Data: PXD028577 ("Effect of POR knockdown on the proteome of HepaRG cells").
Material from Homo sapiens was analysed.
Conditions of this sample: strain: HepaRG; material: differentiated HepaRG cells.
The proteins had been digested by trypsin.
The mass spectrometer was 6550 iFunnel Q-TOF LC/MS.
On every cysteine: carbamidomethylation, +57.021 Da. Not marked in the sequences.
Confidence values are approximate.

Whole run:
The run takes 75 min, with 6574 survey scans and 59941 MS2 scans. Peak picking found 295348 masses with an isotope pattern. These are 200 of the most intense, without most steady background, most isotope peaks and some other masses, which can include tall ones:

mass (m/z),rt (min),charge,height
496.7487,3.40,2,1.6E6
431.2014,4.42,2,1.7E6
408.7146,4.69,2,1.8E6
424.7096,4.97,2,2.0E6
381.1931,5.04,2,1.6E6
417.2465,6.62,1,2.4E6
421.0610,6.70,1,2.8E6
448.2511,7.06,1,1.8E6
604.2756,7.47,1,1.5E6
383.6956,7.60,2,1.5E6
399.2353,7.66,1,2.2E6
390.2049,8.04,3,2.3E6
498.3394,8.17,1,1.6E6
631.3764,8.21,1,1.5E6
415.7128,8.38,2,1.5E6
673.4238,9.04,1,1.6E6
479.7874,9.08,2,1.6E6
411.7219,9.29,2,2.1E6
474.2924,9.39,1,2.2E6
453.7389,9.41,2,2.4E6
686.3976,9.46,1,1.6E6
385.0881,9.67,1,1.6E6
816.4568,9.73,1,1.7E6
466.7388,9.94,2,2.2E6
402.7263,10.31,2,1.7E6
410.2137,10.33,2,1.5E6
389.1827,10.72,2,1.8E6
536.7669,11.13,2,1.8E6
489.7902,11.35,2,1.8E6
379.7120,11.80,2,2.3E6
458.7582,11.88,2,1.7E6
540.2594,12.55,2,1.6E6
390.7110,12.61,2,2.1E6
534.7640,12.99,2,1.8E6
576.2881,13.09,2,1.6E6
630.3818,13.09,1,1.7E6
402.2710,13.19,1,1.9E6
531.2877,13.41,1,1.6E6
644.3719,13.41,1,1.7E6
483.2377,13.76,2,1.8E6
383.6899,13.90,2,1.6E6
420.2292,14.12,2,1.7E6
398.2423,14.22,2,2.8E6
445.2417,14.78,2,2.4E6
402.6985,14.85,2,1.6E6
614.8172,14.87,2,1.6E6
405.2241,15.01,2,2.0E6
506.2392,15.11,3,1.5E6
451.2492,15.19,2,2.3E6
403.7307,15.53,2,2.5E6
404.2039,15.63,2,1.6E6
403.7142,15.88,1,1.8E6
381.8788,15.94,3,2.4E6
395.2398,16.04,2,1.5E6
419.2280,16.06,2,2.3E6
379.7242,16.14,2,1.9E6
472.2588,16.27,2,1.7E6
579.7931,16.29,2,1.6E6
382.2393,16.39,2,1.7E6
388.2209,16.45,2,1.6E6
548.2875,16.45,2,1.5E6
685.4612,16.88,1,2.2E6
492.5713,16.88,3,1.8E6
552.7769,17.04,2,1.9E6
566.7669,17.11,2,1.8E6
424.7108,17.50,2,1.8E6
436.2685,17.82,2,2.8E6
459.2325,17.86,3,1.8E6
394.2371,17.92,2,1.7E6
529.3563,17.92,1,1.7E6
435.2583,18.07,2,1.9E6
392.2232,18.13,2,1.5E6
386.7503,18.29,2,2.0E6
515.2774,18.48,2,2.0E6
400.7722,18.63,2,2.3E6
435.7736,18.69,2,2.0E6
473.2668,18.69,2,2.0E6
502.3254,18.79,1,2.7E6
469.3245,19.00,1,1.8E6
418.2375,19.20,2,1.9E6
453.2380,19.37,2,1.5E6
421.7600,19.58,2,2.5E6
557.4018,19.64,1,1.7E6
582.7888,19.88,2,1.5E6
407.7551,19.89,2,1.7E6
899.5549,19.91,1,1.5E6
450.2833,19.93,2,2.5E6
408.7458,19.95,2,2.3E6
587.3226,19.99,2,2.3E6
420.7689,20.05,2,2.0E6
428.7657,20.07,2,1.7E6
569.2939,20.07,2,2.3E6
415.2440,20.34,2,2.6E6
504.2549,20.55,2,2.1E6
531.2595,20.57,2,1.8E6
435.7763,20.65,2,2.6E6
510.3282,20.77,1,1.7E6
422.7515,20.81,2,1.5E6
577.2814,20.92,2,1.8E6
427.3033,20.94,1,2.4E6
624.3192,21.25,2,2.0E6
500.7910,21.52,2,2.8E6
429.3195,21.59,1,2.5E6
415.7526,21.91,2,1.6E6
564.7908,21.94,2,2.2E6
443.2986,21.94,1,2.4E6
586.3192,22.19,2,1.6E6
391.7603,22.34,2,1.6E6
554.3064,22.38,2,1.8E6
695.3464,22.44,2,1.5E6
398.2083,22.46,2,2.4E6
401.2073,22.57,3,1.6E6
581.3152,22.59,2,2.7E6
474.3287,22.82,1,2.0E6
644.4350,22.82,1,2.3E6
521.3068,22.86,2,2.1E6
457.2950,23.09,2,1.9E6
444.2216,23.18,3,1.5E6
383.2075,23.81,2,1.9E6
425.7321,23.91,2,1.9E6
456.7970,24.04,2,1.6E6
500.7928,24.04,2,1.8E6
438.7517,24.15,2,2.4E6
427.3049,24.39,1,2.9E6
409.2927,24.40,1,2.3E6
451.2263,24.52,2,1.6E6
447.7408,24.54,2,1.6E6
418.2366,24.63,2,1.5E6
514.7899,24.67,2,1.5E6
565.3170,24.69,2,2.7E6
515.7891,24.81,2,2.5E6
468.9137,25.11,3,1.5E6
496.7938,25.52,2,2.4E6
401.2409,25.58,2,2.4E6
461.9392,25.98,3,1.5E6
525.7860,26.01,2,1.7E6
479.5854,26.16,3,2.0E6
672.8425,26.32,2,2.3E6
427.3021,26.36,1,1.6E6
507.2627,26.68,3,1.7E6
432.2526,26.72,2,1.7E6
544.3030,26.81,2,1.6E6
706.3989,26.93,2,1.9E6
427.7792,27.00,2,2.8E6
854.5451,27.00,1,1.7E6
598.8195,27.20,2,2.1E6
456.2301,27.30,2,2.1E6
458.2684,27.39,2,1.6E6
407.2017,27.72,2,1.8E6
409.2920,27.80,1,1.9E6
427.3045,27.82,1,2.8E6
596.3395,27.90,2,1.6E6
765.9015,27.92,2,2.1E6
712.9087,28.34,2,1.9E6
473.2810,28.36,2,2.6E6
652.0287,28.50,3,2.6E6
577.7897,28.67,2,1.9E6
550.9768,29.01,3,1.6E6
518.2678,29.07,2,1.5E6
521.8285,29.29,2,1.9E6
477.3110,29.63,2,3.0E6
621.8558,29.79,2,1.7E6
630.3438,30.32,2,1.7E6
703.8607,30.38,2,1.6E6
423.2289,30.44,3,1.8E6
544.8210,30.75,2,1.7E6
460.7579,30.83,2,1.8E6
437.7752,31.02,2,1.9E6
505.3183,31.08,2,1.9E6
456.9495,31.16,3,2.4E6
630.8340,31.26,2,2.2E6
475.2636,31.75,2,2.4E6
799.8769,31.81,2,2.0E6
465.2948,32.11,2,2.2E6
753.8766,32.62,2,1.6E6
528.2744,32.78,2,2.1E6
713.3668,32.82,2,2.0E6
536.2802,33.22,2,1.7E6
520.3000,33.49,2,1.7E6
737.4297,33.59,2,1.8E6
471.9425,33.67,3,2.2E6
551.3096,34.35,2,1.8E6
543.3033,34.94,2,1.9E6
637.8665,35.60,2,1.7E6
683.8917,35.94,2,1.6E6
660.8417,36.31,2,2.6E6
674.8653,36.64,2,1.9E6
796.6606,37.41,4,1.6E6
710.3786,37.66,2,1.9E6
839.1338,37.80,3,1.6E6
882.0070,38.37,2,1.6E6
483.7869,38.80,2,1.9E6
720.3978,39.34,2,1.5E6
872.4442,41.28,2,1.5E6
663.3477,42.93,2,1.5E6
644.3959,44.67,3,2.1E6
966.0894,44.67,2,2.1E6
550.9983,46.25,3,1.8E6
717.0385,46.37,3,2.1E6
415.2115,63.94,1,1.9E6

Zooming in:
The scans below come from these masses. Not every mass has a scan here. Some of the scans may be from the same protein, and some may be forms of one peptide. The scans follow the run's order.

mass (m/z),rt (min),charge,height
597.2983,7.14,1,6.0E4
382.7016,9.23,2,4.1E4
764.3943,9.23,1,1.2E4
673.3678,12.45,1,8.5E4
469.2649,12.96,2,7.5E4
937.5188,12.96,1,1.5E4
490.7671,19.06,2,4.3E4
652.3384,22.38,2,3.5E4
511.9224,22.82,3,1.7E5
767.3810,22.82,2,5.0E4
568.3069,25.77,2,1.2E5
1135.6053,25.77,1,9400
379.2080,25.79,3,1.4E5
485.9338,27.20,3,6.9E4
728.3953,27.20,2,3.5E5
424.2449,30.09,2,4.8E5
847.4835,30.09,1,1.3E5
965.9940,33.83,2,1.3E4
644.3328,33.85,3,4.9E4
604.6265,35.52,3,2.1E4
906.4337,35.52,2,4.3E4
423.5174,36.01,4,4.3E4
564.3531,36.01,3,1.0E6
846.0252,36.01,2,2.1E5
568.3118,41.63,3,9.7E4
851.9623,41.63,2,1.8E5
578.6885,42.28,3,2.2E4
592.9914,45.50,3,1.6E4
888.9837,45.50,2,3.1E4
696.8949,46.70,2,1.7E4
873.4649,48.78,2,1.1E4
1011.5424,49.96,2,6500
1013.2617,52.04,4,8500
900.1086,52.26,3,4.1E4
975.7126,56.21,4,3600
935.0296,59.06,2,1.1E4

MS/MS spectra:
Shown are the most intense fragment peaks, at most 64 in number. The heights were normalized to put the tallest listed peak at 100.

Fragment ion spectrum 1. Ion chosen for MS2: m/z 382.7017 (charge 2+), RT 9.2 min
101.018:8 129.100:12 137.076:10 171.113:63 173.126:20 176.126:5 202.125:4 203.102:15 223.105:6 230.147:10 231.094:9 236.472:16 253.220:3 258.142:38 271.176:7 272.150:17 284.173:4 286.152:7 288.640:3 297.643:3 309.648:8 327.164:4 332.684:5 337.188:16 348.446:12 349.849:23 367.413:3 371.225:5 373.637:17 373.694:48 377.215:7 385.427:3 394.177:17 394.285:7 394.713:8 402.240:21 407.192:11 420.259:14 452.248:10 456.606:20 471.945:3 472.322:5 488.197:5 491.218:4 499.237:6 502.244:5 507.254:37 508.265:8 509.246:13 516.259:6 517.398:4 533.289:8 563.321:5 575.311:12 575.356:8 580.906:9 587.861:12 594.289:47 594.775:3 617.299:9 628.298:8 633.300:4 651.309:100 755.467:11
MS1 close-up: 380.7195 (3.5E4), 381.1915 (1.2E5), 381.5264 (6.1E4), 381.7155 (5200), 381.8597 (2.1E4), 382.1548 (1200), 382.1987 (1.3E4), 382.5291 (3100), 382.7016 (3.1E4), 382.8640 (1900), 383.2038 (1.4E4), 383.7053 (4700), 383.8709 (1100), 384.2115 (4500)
Proposed peptides:
1. LGSISCK	good
Fragment assignments: y6 = 651.309; b2 = 171.113; prec-H2O^2+ = 373.694; y5 = 594.289; b3 = 258.142; y4 = 507.254; y3 = 394.177; y1-H2O = 129.100; a3 = 230.147; b4 = 371.225; y6-H2O = 633.300; y5-H2O^2+ = 288.640; y5^2+ = 297.643

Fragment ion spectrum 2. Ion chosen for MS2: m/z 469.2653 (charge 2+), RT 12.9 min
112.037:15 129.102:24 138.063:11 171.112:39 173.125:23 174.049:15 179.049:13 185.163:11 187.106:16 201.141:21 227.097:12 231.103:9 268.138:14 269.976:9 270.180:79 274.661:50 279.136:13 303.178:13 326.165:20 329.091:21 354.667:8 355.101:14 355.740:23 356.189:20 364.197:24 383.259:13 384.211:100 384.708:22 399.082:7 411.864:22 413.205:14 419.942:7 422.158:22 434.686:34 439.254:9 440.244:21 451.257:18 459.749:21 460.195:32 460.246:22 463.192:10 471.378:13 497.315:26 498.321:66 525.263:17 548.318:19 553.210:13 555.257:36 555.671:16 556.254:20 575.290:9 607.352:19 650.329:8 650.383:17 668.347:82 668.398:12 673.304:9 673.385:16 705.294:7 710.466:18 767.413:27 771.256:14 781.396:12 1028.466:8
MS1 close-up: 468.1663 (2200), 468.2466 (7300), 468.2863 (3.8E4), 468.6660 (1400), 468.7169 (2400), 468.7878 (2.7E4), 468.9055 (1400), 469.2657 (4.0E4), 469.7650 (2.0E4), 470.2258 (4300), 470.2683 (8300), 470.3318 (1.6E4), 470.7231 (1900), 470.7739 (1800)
Proposed peptides:
1. GLVLDHGAR	firm
Fragment assignments: y7^2+ = 384.211; y6 = 668.347; b3 = 270.180; b2 = 171.112; y5 = 555.257; y7 = 767.413; y6-NH3^2+ = 326.165; y3 = 303.178; b4 = 383.259; y6-H2O = 650.329

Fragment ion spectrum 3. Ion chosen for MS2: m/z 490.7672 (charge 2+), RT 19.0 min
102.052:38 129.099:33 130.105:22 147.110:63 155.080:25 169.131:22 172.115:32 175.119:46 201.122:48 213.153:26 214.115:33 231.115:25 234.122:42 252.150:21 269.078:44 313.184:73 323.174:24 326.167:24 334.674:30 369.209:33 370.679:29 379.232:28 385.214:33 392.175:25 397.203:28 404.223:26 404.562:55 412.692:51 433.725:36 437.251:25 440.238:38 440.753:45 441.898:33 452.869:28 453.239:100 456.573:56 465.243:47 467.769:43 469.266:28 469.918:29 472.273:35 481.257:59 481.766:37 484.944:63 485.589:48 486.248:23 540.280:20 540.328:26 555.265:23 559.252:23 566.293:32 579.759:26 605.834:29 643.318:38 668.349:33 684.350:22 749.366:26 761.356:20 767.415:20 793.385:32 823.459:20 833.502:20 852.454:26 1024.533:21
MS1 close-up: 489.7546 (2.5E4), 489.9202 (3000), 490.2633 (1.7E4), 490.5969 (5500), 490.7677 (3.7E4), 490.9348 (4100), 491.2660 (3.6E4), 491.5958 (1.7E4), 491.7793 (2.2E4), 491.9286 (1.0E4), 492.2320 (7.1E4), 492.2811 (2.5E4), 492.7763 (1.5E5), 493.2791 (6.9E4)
Compared with scan 2, this peptide measures about 43.00 Da heavier. Recurring here: scan 2's y5, y6 and y7. Shifted by that mass: that scan's b2 to 214.115, b3 to 313.184.
Proposed peptides:
1. (carb)-GLVLDHGAR	fair
Fragment assignments: b3 = 313.184; y1 = 175.119; y8^2+ = 440.753; y4 = 440.238; prec-H2O^2+ = 481.766; b2 = 214.115; y6 = 668.349; y6^2+ = 334.674; y6-NH3^2+ = 326.167; y5 = 555.265; y7 = 767.415

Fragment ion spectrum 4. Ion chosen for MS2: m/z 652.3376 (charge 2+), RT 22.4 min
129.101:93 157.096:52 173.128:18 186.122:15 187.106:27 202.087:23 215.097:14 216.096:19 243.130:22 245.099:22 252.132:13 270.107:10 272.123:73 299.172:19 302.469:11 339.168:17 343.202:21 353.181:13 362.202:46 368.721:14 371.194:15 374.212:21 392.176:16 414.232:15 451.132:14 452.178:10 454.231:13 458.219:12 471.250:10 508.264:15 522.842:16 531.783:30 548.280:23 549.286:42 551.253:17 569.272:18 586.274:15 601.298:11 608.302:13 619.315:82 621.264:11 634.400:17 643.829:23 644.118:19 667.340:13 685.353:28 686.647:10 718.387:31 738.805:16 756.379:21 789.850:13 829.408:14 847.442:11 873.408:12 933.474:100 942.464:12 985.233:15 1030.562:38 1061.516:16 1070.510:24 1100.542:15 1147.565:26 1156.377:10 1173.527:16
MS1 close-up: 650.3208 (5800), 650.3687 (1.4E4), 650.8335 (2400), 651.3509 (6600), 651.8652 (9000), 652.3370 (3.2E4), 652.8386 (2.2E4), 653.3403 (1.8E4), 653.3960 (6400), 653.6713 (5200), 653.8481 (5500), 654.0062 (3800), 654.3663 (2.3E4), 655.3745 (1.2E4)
Proposed peptides:
1. GVDVSQVAWQSK	firm
Fragment assignments: y8 = 933.474; a2 = 129.101; y5 = 619.315; b3 = 272.123; b2 = 157.096; y3 = 362.202; y6 = 718.387; b7 = 685.353; internal-VS = 187.106; y10 = 1147.565; b10 = 1070.510; prec-NH3^2+ = 643.829; y4 = 548.280; b8 = 756.379; internal-SQ = 216.096; internal-QVA = 299.172; b6 = 586.274; y9-NH3^2+ = 508.264; internal-VSQV = 414.232; b4 = 371.194; y7-NH3 = 829.408; b7-H2O = 667.340; b4-H2O = 353.181; b5 = 458.219; b9 = 942.464; y5-H2O = 601.298

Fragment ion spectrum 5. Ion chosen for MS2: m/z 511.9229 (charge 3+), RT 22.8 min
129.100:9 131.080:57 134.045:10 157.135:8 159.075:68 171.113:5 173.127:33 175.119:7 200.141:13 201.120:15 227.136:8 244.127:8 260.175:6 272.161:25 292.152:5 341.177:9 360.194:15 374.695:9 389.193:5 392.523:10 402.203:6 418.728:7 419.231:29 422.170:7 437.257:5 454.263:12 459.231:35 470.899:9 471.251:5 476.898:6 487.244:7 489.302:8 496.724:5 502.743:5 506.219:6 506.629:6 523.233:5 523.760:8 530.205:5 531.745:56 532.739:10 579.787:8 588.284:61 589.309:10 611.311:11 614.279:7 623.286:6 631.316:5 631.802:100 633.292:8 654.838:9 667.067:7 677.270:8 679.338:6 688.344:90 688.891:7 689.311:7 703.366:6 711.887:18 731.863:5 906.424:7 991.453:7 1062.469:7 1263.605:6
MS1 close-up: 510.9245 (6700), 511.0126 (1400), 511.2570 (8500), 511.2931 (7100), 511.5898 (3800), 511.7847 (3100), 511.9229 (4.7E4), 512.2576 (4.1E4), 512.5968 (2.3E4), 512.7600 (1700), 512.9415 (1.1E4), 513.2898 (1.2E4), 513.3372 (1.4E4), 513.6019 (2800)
Proposed peptides:
1. SAISIAEDEEWKR	fair
2. SAISLAEDEEWKR	speculative
These differ only by I and L, which have the same mass.
Fragment assignments, taking the likeliest candidate: y10^2+ = 631.802; y11^2+ = 688.344; b2 = 159.075; y9^2+ = 588.284; a2 = 131.080; y8^2+ = 531.745; y11^3+ = 459.231; b3 = 272.161; b5-H2O = 454.263; b4-H2O = 341.177; y3 = 489.302; y1 = 175.119; y8 = 1062.469; y7 = 991.453; y11-H2O^2+ = 679.338; y10-NH3^2+ = 623.286; y8-NH3^2+ = 523.233

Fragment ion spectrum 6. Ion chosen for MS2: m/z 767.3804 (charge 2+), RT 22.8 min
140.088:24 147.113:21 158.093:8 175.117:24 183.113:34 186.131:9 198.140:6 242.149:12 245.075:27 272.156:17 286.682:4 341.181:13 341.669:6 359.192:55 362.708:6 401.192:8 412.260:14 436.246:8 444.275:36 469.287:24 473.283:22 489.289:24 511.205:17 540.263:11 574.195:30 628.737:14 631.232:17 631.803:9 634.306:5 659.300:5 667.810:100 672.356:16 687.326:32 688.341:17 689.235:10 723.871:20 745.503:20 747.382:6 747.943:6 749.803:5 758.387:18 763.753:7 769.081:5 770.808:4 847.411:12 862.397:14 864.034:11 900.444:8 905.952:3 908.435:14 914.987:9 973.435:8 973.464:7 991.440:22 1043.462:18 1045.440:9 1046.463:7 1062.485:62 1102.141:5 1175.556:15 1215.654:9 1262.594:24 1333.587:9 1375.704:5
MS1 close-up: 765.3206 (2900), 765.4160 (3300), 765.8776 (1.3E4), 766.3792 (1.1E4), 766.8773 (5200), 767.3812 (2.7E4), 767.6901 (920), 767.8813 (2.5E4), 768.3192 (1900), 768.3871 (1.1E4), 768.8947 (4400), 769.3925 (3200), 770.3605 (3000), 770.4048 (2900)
Proposed peptides:
1. SAISIAEDEEWKR	fair
2. SAISLAEDEEWKR	speculative
These differ only by I and L, which have the same mass.
Fragment assignments, taking the likeliest candidate: y8 = 1062.485; b4 = 359.192; y10 = 1262.594; y1 = 175.117; y3 = 489.289; y7 = 991.440; y12^2+ = 723.871; prec-H2O^2+ = 758.387; y11^2+ = 688.341; b3 = 272.156; b7 = 672.356; y9 = 1175.556; y6 = 862.397; b4-H2O = 341.181; y10^2+ = 631.803; y8-NH3 = 1045.440; y1-NH3 = 158.093; y7-H2O = 973.435; y5 = 747.382; y11 = 1375.704

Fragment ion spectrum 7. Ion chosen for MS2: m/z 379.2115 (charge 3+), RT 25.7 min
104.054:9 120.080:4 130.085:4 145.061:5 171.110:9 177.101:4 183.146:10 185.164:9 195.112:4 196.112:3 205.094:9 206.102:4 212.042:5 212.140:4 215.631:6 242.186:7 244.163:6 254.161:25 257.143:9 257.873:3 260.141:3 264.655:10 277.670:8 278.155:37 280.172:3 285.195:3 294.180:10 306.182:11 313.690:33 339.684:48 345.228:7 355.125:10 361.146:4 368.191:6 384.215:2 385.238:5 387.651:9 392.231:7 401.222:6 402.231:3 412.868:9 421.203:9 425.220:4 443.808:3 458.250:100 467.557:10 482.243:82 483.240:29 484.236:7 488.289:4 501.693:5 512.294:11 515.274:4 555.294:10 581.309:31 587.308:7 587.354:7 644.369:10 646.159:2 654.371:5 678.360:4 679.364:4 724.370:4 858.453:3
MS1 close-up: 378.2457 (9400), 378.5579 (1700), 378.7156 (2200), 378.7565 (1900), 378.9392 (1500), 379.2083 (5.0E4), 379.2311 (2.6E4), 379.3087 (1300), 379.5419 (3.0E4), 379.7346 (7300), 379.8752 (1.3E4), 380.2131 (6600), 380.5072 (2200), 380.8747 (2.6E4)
Proposed peptides:
1. RPFGPVGFMK	good
Fragment assignments: b4 = 458.250; y4 = 482.243; y6^2+ = 339.684; y2 = 278.155; y5 = 581.309; b2 = 254.161; b5 = 555.294; imm. M = 104.054; y7^2+ = 368.191; b3 = 401.222; b6 = 654.371; imm. F = 120.080; y3 = 425.220; y6 = 678.360; y1-NH3 = 130.085; y2-H2O = 260.141; b8 = 858.453

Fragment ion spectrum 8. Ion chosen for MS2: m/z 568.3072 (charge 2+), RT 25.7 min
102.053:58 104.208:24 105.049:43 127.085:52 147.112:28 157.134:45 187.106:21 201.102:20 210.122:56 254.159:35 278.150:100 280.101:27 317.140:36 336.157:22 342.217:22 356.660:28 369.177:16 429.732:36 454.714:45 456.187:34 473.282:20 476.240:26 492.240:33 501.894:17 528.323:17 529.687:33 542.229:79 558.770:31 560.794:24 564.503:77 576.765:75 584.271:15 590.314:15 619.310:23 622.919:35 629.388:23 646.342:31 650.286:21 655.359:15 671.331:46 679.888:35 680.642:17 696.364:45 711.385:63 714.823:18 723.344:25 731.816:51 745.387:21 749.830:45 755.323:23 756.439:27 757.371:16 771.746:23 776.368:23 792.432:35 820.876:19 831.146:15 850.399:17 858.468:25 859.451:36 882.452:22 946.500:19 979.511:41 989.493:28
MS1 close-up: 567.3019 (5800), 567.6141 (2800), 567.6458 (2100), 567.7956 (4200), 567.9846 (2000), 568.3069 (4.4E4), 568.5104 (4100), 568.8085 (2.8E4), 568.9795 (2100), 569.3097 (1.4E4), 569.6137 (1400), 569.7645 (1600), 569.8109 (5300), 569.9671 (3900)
Same neutral mass as scan 7, at another charge and at about the same time. Recurring here: scan 7's b2, b8 and y2.
Proposed peptides:
1. RPFGPVGFMK	good
Fragment assignments: y2 = 278.150; b7 = 711.385; y9 = 979.511; b8^2+ = 429.732; b2 = 254.159; b9 = 989.493; y1 = 147.112; b8 = 858.468; y8 = 882.452

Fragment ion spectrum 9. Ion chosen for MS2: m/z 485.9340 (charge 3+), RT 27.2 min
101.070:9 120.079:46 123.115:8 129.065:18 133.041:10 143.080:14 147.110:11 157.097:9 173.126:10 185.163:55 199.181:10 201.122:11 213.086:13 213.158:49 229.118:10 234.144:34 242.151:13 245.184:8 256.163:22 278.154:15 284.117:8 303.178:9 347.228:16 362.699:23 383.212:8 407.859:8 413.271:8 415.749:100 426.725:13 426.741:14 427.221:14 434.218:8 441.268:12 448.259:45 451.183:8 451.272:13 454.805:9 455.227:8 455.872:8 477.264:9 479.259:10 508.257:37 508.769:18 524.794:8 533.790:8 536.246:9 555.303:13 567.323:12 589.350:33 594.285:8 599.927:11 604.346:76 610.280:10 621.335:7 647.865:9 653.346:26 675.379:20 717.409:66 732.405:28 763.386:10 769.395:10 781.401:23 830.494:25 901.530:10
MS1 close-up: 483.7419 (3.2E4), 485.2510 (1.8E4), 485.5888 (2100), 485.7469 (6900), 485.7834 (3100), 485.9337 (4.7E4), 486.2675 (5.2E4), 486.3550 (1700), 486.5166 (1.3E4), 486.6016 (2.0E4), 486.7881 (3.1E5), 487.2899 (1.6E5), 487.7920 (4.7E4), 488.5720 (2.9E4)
Proposed peptides:
1. VLVEPDAGAGVAVMK	firm
Fragment assignments: y6 = 604.346; a2 = 185.163; b2 = 213.158; y4 = 448.259; y11^2+ = 508.257; y8 = 732.405; b6 = 653.346; b8 = 781.401; y7 = 675.379; y2 = 278.154; b4 = 441.268; y1 = 147.110; b8-H2O = 763.386; a4 = 413.271
Likely interfering peptide: AALQELLSK [z=2] - b2 = 143.080; y2 = 234.144; b3 = 256.163; y3 = 347.228; y5 = 589.350; y6 = 717.409; y7 = 830.494; y8 = 901.530

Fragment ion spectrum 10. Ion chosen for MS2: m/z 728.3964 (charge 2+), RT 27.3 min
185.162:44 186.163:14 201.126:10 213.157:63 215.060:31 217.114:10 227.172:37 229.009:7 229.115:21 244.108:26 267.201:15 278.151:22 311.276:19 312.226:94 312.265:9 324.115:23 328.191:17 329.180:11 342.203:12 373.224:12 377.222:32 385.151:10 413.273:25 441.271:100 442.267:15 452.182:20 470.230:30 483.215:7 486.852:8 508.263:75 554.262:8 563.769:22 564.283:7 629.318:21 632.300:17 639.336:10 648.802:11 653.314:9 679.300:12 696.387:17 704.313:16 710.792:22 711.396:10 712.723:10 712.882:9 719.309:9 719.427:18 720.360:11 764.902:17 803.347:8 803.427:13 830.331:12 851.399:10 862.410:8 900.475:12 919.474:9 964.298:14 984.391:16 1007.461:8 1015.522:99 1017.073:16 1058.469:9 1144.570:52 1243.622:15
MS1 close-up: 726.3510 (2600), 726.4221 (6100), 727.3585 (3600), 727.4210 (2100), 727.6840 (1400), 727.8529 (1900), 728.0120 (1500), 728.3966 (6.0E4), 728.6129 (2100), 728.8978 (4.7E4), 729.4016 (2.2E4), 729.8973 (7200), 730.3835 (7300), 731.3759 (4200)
The same neutral mass as scan 9, in a different charge state and at about the same time. Recurring here: that scan's b2, b4, y2 and y11^2+.
Proposed peptides:
1. VLVEPDAGAGVAVMK	good
Fragment assignments: b4 = 441.271; y11 = 1015.522; b3 = 312.226; y11^2+ = 508.263; b2 = 213.157; y12 = 1144.570; a2 = 185.162; y3 = 377.222; a4 = 413.273; y12-H2O^2+ = 563.769; y2 = 278.151; internal-VE = 229.115; y13 = 1243.622; y9 = 803.427; internal-LVE = 342.203; y10-H2O = 900.475; y12-NH3^2+ = 564.283

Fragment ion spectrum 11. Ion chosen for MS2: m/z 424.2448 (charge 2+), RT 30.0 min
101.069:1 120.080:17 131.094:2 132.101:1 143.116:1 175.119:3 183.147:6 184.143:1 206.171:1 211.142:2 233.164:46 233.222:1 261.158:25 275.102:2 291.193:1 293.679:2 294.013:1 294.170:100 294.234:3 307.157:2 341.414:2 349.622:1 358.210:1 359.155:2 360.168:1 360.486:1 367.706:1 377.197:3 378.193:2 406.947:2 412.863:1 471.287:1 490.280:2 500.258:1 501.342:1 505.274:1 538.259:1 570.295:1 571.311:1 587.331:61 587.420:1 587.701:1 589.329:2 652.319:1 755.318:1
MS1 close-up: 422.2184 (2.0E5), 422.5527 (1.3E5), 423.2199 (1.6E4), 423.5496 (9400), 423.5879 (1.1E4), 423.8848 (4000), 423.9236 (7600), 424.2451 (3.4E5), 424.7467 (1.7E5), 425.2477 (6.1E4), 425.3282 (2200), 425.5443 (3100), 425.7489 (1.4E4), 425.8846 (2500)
Proposed peptides:
1. LFPIAMR	firm
Fragment assignments: y5^2+ = 294.170; y5 = 587.331; a2 = 233.164; b2 = 261.158; imm. F = 120.080; internal-PI-CO = 183.147; y3 = 377.197; y1 = 175.119; y4 = 490.280; internal-PI = 211.142; y6^2+ = 367.706; y3-NH3 = 360.168; b3 = 358.210

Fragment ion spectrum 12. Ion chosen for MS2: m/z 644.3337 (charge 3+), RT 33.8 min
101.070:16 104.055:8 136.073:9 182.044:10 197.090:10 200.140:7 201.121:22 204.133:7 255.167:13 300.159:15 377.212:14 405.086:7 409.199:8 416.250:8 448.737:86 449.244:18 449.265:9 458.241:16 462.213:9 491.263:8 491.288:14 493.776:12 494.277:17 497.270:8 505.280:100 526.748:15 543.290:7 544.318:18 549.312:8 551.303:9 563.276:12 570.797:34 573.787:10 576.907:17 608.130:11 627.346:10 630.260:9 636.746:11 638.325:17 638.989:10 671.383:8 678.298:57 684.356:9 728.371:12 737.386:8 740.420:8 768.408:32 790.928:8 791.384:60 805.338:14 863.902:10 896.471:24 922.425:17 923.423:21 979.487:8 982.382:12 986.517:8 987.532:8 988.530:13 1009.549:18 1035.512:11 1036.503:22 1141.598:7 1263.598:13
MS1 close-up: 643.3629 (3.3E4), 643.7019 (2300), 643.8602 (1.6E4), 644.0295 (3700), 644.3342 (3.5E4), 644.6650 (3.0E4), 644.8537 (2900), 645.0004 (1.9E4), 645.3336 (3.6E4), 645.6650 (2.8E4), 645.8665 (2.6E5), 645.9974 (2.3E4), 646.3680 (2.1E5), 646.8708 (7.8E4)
Proposed peptides:
1. HRVDFLQLMIDSQNSK	good
Fragment assignments: b8^2+ = 505.280; b7^2+ = 448.737; y7 = 791.384; y6 = 678.298; b9^2+ = 570.797; b6 = 768.408; b7 = 896.471; b8 = 1009.549; prec-H2O^3+ = 638.325; y8 = 922.425; imm. Q = 101.070; b12^2+ = 728.371; y5 = 563.276; y9 = 1035.512; b10^2+ = 627.346; a6 = 740.420; imm. M = 104.055

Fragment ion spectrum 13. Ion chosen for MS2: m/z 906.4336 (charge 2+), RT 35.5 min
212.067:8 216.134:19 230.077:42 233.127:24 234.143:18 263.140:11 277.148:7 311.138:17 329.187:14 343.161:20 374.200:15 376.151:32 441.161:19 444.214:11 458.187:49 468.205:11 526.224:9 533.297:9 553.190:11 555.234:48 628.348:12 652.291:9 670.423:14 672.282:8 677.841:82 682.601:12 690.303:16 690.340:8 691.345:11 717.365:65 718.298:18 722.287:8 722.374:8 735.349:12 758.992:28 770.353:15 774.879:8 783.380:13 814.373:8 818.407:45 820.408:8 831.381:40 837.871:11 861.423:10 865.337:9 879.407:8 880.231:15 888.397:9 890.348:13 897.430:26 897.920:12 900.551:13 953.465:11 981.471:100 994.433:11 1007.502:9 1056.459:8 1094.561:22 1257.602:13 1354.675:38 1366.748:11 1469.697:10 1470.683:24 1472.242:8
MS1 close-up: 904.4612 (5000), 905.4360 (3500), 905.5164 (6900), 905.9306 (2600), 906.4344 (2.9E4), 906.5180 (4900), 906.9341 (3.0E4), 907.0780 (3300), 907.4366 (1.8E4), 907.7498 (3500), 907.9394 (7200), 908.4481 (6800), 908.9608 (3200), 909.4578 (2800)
Proposed peptides:
1. DNIDPYIYTPFGSGPR	firm
Fragment assignments: y9 = 981.471; y12^2+ = 677.841; y7 = 717.365; b4 = 458.187; b5 = 555.234; y8 = 818.407; b2 = 230.077; b7 = 831.381; y12 = 1354.675; prec-H2O^2+ = 897.430; y10 = 1094.561; b3 = 343.161; b4-NH3 = 441.161; b6 = 718.298; a6 = 690.303; y3 = 329.187; y11 = 1257.602; y14-NH3^2+ = 783.380; y13^2+ = 735.349; prec-NH3^2+ = 897.920; b8 = 994.433; y13 = 1469.697; b2-H2O = 212.067; b7-NH3 = 814.373

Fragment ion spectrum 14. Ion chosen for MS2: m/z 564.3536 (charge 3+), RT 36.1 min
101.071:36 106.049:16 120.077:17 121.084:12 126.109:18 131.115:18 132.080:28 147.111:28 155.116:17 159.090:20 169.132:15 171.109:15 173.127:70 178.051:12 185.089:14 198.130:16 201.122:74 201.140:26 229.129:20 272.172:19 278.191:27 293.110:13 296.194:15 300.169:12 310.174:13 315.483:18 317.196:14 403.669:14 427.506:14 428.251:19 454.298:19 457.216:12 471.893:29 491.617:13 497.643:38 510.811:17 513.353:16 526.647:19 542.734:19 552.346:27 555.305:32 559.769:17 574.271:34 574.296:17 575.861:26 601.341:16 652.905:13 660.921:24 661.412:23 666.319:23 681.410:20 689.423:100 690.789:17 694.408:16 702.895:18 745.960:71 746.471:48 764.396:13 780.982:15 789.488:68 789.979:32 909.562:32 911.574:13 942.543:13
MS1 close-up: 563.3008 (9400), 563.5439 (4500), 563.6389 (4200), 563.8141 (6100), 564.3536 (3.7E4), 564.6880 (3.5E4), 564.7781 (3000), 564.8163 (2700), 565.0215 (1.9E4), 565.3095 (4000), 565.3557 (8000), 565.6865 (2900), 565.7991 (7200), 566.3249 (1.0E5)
Proposed peptides:
1. LSLGGLLQPEKPVVLK	firm
Fragment assignments: y13^2+ = 689.423; b2 = 201.122; y14^2+ = 745.960; a2 = 173.127; y15^2+ = 789.488; y14^3+ = 497.643; imm. Q = 101.071; y8 = 909.562; y1 = 147.111; y5^2+ = 278.191; y10^2+ = 575.861; y12^2+ = 660.921; b5 = 428.251; y9-NH3^2+ = 510.811; y15-NH3^2+ = 780.982; b3-H2O = 296.194

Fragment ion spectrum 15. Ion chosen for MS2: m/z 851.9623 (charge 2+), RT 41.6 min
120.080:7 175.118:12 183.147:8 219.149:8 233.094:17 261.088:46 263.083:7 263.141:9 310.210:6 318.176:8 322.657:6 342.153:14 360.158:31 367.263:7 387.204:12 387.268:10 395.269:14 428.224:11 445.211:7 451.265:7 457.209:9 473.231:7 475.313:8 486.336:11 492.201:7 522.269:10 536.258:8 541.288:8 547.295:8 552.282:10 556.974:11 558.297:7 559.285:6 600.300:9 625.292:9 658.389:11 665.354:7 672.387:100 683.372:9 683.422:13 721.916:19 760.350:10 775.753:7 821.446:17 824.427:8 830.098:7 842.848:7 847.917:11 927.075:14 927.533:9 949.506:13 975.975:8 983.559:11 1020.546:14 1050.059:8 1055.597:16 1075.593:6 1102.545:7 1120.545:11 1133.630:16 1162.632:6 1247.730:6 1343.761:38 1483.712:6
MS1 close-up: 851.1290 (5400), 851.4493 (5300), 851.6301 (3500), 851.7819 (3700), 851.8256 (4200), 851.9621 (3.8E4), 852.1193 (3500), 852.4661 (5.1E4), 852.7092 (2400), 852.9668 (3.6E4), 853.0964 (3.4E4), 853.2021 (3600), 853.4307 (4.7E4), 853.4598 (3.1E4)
Proposed peptides:
1. EMVPIIAQYGDVLVR	firm
Fragment assignments: y12^2+ = 672.387; b2 = 261.088; y12 = 1343.761; b3 = 360.158; y13^2+ = 721.916; a2 = 233.094; y7 = 821.446; y10 = 1133.630; y9 = 1020.546; b3-H2O = 342.153; y8 = 949.506; y1 = 175.118; y4 = 486.336; y6 = 658.389; y3 = 387.268; b5-H2O = 552.282; b4 = 457.209; b6 = 683.372; b10 = 1102.545; b6-H2O = 665.354; internal-VPI = 310.210

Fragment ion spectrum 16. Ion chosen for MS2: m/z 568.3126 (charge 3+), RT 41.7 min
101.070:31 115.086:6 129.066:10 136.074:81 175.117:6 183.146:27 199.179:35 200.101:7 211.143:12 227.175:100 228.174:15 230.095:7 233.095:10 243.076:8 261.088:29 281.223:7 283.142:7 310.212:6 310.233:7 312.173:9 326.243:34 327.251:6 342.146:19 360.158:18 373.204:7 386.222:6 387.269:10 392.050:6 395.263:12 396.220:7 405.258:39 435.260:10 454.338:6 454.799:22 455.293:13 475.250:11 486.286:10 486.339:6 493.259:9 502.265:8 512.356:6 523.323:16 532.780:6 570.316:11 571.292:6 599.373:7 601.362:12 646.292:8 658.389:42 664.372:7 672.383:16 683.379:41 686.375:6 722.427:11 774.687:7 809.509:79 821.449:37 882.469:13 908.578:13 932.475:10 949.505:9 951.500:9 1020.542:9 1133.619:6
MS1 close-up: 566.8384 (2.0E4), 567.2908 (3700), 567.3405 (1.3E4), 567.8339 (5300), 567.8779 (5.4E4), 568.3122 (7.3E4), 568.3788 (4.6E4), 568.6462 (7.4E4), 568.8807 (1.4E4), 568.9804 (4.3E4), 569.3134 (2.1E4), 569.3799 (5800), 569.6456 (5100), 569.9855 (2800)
The same neutral mass as scan 15, at another charge and at about the same time. Shared peaks include scan 15's y3, y4, y6, y7, y8, y9, y10 and y12^2+.
Proposed peptides:
1. EMVPIIAQYGDVLVR	firm
Fragment assignments: imm. Y = 136.074; y6 = 658.389; b6 = 683.379; y7 = 821.449; imm. Q = 101.070; b2 = 261.088; b3-H2O = 342.146; b3 = 360.158; y12^2+ = 672.383; internal-PIIAQ = 523.323; b8 = 882.469; internal-PIIA = 395.263; y5 = 601.362; y8^2+ = 475.250; y8-NH3 = 932.475; a2 = 233.095; y3 = 387.269; y8 = 949.505; y9 = 1020.542; y9-NH3^2+ = 502.265; b2-H2O = 243.076; internal-VPI = 310.212; y10 = 1133.619; y1 = 175.117; y4 = 486.339

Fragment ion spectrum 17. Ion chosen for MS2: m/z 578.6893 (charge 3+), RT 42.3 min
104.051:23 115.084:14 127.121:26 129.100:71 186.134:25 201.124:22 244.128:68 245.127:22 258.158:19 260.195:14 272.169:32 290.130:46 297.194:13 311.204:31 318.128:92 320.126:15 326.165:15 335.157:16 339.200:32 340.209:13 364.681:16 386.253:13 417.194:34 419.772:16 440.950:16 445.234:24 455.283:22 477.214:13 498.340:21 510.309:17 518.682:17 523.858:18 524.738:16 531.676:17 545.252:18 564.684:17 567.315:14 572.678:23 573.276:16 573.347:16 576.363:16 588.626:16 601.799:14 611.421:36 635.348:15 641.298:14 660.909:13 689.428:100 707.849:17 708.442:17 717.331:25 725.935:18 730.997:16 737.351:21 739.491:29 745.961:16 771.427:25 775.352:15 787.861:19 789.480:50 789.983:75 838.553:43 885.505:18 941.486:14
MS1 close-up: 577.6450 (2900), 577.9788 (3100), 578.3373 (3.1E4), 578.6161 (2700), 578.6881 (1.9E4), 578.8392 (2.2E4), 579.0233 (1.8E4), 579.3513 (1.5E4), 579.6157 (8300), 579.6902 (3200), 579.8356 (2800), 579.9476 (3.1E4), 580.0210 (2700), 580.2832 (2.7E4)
Proposed peptides:
1. (carb)-LSLGGLLQPEKPVVLK	speculative
Fragment assignments: y13^2+ = 689.428; y15^2+ iso1 = 789.983; a1 = 129.100; b2 = 244.128; y15^2+ = 789.480; b3-H2O = 339.200; prec-H2O^3+ = 572.678; y8^2+ = 455.283; y9-H2O^2+ = 510.309; y14^2+ = 745.961; y2 = 260.195; y12^2+ = 660.909

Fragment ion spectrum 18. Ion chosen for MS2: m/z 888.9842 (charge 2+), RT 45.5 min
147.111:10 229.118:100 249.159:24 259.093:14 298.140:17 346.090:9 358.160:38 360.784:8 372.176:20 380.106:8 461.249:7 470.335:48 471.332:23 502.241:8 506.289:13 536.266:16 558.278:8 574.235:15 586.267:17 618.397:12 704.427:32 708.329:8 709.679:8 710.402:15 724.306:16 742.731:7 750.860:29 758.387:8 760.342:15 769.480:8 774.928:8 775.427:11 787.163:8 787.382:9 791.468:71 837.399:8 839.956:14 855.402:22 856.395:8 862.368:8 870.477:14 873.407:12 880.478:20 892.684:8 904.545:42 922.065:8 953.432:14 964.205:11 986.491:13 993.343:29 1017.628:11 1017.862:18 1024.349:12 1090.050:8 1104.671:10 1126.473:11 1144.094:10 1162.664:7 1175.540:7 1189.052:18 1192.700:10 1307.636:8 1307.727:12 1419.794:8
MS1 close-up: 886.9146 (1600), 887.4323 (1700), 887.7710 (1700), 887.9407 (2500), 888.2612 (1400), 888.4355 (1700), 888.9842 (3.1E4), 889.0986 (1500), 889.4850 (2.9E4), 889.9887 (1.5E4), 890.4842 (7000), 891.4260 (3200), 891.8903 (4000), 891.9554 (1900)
Proposed peptides:
1. IDEDTIVSSTGALSLKK	good
Fragment assignments: b2 = 229.118; y9 = 904.545; b3 = 358.160; b8-H2O = 855.402; prec-NH3^2+ = 880.478; b5 = 574.235; y14^2+ = 710.402; b8 = 873.407; y15^2+ iso1 = 775.427; y1 = 147.111; y14 = 1419.794; y15^2+ = 774.928

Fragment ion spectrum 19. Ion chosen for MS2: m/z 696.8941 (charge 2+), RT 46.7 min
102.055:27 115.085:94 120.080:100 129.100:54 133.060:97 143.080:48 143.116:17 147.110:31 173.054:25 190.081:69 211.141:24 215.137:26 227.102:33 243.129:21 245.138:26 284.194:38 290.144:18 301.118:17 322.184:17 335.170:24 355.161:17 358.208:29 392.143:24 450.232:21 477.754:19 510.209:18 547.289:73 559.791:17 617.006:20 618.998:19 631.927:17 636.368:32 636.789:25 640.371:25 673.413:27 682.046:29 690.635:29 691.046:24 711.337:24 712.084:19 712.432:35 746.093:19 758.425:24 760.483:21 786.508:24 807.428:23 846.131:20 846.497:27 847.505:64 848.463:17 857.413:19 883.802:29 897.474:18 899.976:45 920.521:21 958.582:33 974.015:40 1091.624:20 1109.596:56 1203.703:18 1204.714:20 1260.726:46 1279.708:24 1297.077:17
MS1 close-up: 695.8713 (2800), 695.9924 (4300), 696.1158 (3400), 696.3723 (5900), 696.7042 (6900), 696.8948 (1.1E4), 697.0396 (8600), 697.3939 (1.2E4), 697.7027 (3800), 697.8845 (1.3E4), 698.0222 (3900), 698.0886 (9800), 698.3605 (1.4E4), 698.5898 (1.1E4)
Proposed peptides:
1. LGIPGPTPLPFLGN	firm
Fragment assignments: imm. F = 120.080; y1 = 133.060; y5 = 547.289; y2 = 190.081; y11 = 1109.596; b13 = 1260.726; b3 = 284.194; b7 = 636.368; internal-LPF = 358.208; b9 = 846.497; y2-NH3 = 173.054; y13 = 1279.708; y4 = 450.232; b12 iso1 = 1204.714; b12 = 1203.703; a2 = 143.116

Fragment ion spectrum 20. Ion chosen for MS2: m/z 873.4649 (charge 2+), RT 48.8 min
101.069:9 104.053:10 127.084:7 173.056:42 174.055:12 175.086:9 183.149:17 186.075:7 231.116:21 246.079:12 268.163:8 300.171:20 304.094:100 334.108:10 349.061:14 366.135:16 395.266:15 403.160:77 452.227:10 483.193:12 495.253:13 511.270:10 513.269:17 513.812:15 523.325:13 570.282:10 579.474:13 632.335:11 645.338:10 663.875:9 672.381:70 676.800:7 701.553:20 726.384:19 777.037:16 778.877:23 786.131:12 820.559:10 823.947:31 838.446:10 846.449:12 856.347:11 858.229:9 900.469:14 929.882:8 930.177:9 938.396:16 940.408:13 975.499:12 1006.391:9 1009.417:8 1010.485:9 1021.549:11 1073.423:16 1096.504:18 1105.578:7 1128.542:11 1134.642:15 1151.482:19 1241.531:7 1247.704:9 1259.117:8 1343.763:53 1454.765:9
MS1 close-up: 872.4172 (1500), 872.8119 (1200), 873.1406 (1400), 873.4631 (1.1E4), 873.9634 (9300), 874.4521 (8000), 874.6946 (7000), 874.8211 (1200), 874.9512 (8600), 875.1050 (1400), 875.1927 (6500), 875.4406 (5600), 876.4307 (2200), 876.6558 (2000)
Proposed peptides: no confident match

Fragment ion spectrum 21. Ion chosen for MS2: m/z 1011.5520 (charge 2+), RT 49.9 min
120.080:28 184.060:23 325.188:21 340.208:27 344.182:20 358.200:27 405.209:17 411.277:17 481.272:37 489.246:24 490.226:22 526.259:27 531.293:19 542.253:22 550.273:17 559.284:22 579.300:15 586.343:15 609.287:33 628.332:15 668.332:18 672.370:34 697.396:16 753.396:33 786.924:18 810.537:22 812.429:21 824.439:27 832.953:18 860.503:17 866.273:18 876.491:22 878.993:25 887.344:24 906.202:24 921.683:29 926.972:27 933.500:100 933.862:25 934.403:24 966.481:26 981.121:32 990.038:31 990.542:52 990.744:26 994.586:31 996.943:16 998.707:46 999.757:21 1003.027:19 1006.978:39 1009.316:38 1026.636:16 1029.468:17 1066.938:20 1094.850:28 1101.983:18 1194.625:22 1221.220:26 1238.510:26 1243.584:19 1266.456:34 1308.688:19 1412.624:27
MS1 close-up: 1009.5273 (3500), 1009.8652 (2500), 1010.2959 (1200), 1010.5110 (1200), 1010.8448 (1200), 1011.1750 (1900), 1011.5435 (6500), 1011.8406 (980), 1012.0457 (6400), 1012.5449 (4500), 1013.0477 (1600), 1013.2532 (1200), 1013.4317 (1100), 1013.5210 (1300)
Proposed peptides:
1. (carb)-IPNIYAIGDVVAGPMLAHK	tentative
Fragment assignments: y18^2+ = 933.500; b4 = 481.272; y7 = 753.396; y8 = 824.439; y12 = 1194.625; prec-NH3^2+ = 1003.027; b13-H2O = 1308.688

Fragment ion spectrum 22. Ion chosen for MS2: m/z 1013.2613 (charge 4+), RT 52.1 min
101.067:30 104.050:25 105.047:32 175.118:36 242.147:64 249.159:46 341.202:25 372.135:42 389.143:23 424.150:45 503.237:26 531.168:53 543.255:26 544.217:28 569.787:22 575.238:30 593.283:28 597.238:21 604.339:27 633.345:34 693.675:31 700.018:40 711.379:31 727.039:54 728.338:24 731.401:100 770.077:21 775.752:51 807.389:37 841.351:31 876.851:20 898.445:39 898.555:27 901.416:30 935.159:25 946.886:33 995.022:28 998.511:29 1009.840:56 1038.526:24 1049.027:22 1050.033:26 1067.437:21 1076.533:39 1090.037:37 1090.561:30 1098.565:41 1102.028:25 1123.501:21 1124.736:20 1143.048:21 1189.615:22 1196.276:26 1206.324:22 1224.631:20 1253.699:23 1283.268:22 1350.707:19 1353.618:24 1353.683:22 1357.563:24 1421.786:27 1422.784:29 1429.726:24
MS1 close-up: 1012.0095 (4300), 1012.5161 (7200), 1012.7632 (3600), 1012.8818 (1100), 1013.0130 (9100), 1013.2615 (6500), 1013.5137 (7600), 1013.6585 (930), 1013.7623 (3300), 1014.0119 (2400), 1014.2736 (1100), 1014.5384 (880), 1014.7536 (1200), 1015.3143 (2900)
Proposed peptides:
1. LQEEIDAVLPNKAPPTYDTVLQMEYLDMVVNETLR isolated at M+2	fair
2. LQEEIDAVLPN(deam)KAPPTYDTVLQMEYLDMVVNETLR isolated at M+1	speculative
3. LQEEIDAVLPNKAPPTYDTVLQ(deam)MEYLDMVVNETLR isolated at M+1	speculative
A deamidated peptide is hard to tell from a heavier isotope of the unmodified one.
Fragment assignments, taking the likeliest candidate: y6 = 731.401; b2 = 242.147; internal-MEY = 424.150; y9 = 1076.533; b8 = 898.445; y1 = 175.118; b13^2+ = 711.379; b10-H2O = 1090.561; imm. M = 104.050; b6 = 728.338; internal-QME = 389.143; y10 = 1189.615; b12 = 1350.707

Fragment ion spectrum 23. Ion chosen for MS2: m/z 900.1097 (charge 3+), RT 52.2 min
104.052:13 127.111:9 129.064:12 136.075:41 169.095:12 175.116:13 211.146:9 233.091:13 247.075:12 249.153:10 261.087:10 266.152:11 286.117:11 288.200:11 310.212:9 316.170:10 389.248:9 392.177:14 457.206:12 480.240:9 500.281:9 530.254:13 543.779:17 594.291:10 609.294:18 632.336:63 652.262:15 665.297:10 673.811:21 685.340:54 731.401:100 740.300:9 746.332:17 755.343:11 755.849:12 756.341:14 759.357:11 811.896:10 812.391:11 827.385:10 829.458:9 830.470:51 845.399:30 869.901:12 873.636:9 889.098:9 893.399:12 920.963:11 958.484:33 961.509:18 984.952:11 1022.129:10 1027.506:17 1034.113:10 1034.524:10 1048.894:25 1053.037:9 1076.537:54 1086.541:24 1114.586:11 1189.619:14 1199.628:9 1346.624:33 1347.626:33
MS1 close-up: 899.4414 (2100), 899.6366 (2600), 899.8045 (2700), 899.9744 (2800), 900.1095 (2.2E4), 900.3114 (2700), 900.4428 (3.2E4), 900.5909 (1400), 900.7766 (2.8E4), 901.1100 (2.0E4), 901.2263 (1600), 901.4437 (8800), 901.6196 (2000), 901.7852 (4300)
Proposed peptides:
1. APPTYDTVLQMEYLDMVVNETLR	firm
Fragment assignments: y6 = 731.401; y5 = 632.336; y9 = 1076.537; y7 = 830.470; imm. Y = 136.075; b9 = 958.484; b12 iso1 = 1347.626; b12 = 1346.624; b8 = 845.399; b10 = 1086.541; y8 = 961.509; y17^2+ = 1027.506; b7 = 746.332; internal-YLD = 392.177; y10 = 1189.619; b5 = 530.254; y1 = 175.116; imm. M = 104.052; internal-DM = 247.075; b2 = 169.095; b3 = 266.152; y2 = 288.200; internal-ME = 261.087; b8-H2O = 827.385; y3 = 389.248; y4-H2O = 500.281

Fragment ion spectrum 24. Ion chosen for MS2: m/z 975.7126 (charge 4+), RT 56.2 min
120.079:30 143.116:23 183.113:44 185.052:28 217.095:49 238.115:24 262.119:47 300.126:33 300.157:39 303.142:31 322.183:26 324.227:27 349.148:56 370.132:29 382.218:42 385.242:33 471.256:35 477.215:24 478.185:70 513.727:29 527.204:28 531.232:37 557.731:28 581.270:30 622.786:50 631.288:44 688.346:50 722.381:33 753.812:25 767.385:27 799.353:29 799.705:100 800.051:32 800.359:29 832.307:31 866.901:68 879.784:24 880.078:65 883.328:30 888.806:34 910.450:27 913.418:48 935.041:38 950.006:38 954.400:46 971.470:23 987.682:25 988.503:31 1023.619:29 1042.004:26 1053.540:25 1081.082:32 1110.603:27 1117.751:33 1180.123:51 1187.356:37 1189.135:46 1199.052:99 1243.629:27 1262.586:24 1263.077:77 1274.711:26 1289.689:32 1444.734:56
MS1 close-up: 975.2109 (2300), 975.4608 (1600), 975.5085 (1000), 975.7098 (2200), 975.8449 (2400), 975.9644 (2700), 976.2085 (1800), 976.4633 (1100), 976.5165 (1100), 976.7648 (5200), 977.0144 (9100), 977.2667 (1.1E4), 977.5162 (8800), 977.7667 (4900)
Proposed peptides: no reliable match

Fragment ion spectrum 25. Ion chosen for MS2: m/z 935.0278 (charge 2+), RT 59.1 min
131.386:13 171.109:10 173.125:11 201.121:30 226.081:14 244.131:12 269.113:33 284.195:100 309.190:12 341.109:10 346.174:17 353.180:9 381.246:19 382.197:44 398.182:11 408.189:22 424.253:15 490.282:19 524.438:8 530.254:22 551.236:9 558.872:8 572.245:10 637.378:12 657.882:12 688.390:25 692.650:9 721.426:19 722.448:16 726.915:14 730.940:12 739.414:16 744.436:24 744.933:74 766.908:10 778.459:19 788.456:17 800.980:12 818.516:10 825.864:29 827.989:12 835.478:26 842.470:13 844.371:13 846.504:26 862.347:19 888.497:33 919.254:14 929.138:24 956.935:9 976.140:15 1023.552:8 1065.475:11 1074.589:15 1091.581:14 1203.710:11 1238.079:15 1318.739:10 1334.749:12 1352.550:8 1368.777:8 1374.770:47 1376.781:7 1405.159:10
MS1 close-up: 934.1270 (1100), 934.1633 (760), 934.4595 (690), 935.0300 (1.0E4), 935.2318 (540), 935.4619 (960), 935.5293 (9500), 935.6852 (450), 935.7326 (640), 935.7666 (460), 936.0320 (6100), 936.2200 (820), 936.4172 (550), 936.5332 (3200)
Compared with scan 19, this peptide measures about 476.27 Da heavier. Recurring here: scan 19's b3, b9 and b12. Moved by the same mass: that scan's y5 to 1023.552 (y9 here).
Proposed peptides:
1. LGIPGPTPLPFLGNILSY	firm
Fragment assignments: b3 = 284.195; b14 = 1374.770; y3 = 382.197; y2 = 269.113; b9 = 846.504; b4 = 381.246; y12 = 1334.749; b12 = 1203.710; b2 = 171.109; a9 = 818.516; internal-PGPT = 353.180; y9 = 1023.552

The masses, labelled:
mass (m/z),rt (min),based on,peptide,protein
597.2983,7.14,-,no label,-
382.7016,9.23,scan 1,LGSISCK,YARS1
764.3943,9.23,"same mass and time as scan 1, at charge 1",LGSISCK,YARS1
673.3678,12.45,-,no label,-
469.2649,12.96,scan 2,GLVLDHGAR,CCT6A (or a close relative)
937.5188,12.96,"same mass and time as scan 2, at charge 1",GLVLDHGAR,CCT6A (or a close relative)
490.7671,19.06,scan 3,(carb)-GLVLDHGAR (uncertain),"CCT6A (or a close relative), if the peptide is right"
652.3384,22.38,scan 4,GVDVSQVAWQSK,KHK
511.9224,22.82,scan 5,SAISIAEDEEWKR (I or L uncertain),CYP3A4 (or a close relative)
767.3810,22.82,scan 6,SAISIAEDEEWKR (I or L uncertain),CYP3A4 (or a close relative)
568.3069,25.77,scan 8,RPFGPVGFMK,CYP3A4 (or a close relative)
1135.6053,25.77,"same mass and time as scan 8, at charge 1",RPFGPVGFMK,CYP3A4 (or a close relative)
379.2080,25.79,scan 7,RPFGPVGFMK,CYP3A4 (or a close relative)
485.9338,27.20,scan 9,VLVEPDAGAGVAVMK,ECI1
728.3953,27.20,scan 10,VLVEPDAGAGVAVMK,ECI1
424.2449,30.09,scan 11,LFPIAMR,CYP3A4
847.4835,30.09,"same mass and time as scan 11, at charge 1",LFPIAMR,CYP3A4
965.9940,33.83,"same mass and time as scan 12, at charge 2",HRVDFLQLMIDSQNSK,CYP3A4 (or a close relative)
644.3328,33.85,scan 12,HRVDFLQLMIDSQNSK,CYP3A4 (or a close relative)
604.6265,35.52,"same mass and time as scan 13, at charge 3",DNIDPYIYTPFGSGPR,CYP3A4 (or a close relative)
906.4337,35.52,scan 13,DNIDPYIYTPFGSGPR,CYP3A4 (or a close relative)
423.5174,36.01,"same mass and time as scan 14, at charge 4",LSLGGLLQPEKPVVLK,CYP3A4
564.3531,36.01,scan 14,LSLGGLLQPEKPVVLK,CYP3A4
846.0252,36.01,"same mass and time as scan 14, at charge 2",LSLGGLLQPEKPVVLK,CYP3A4
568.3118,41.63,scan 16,EMVPIIAQYGDVLVR,CYP3A4 (or a close relative)
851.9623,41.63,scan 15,EMVPIIAQYGDVLVR,CYP3A4 (or a close relative)
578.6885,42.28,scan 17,(carb)-LSLGGLLQPEKPVVLK (only a guess),"CYP3A4, if the peptide is right"
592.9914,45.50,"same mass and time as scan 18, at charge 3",IDEDTIVSSTGALSLKK,DLD
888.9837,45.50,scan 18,IDEDTIVSSTGALSLKK,DLD
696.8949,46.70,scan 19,LGIPGPTPLPFLGN,CYP3A4 (or a close relative)
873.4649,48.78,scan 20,no label,-
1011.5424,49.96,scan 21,(carb)-IPNIYAIGDVVAGPMLAHK (only a guess),"DLD, if the peptide is right"
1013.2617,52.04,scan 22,LQEEIDAVLPNKAPPTYDTVLQMEYLDMVVNETLR isolated at M+2 (uncertain),CYP3A4
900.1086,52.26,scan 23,APPTYDTVLQMEYLDMVVNETLR,CYP3A4
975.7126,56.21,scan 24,no label,-
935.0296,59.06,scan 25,LGIPGPTPLPFLGNILSY,CYP3A4

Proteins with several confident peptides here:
- Scans 5, 6, 7, 8, 11, 12, 13, 14, 15, 16, 19, 22, 23 and 25: 11 peptides of Cytochrome P450 3A4 (CYP3A4, P08684). These scans cover residues 36-53, 106-128, 144-158, 267-282, 331-372, 425-440 and 477-492 of its 503 residues. 6 of the peptides could also come from a close relative. Scan 17 may belong here too.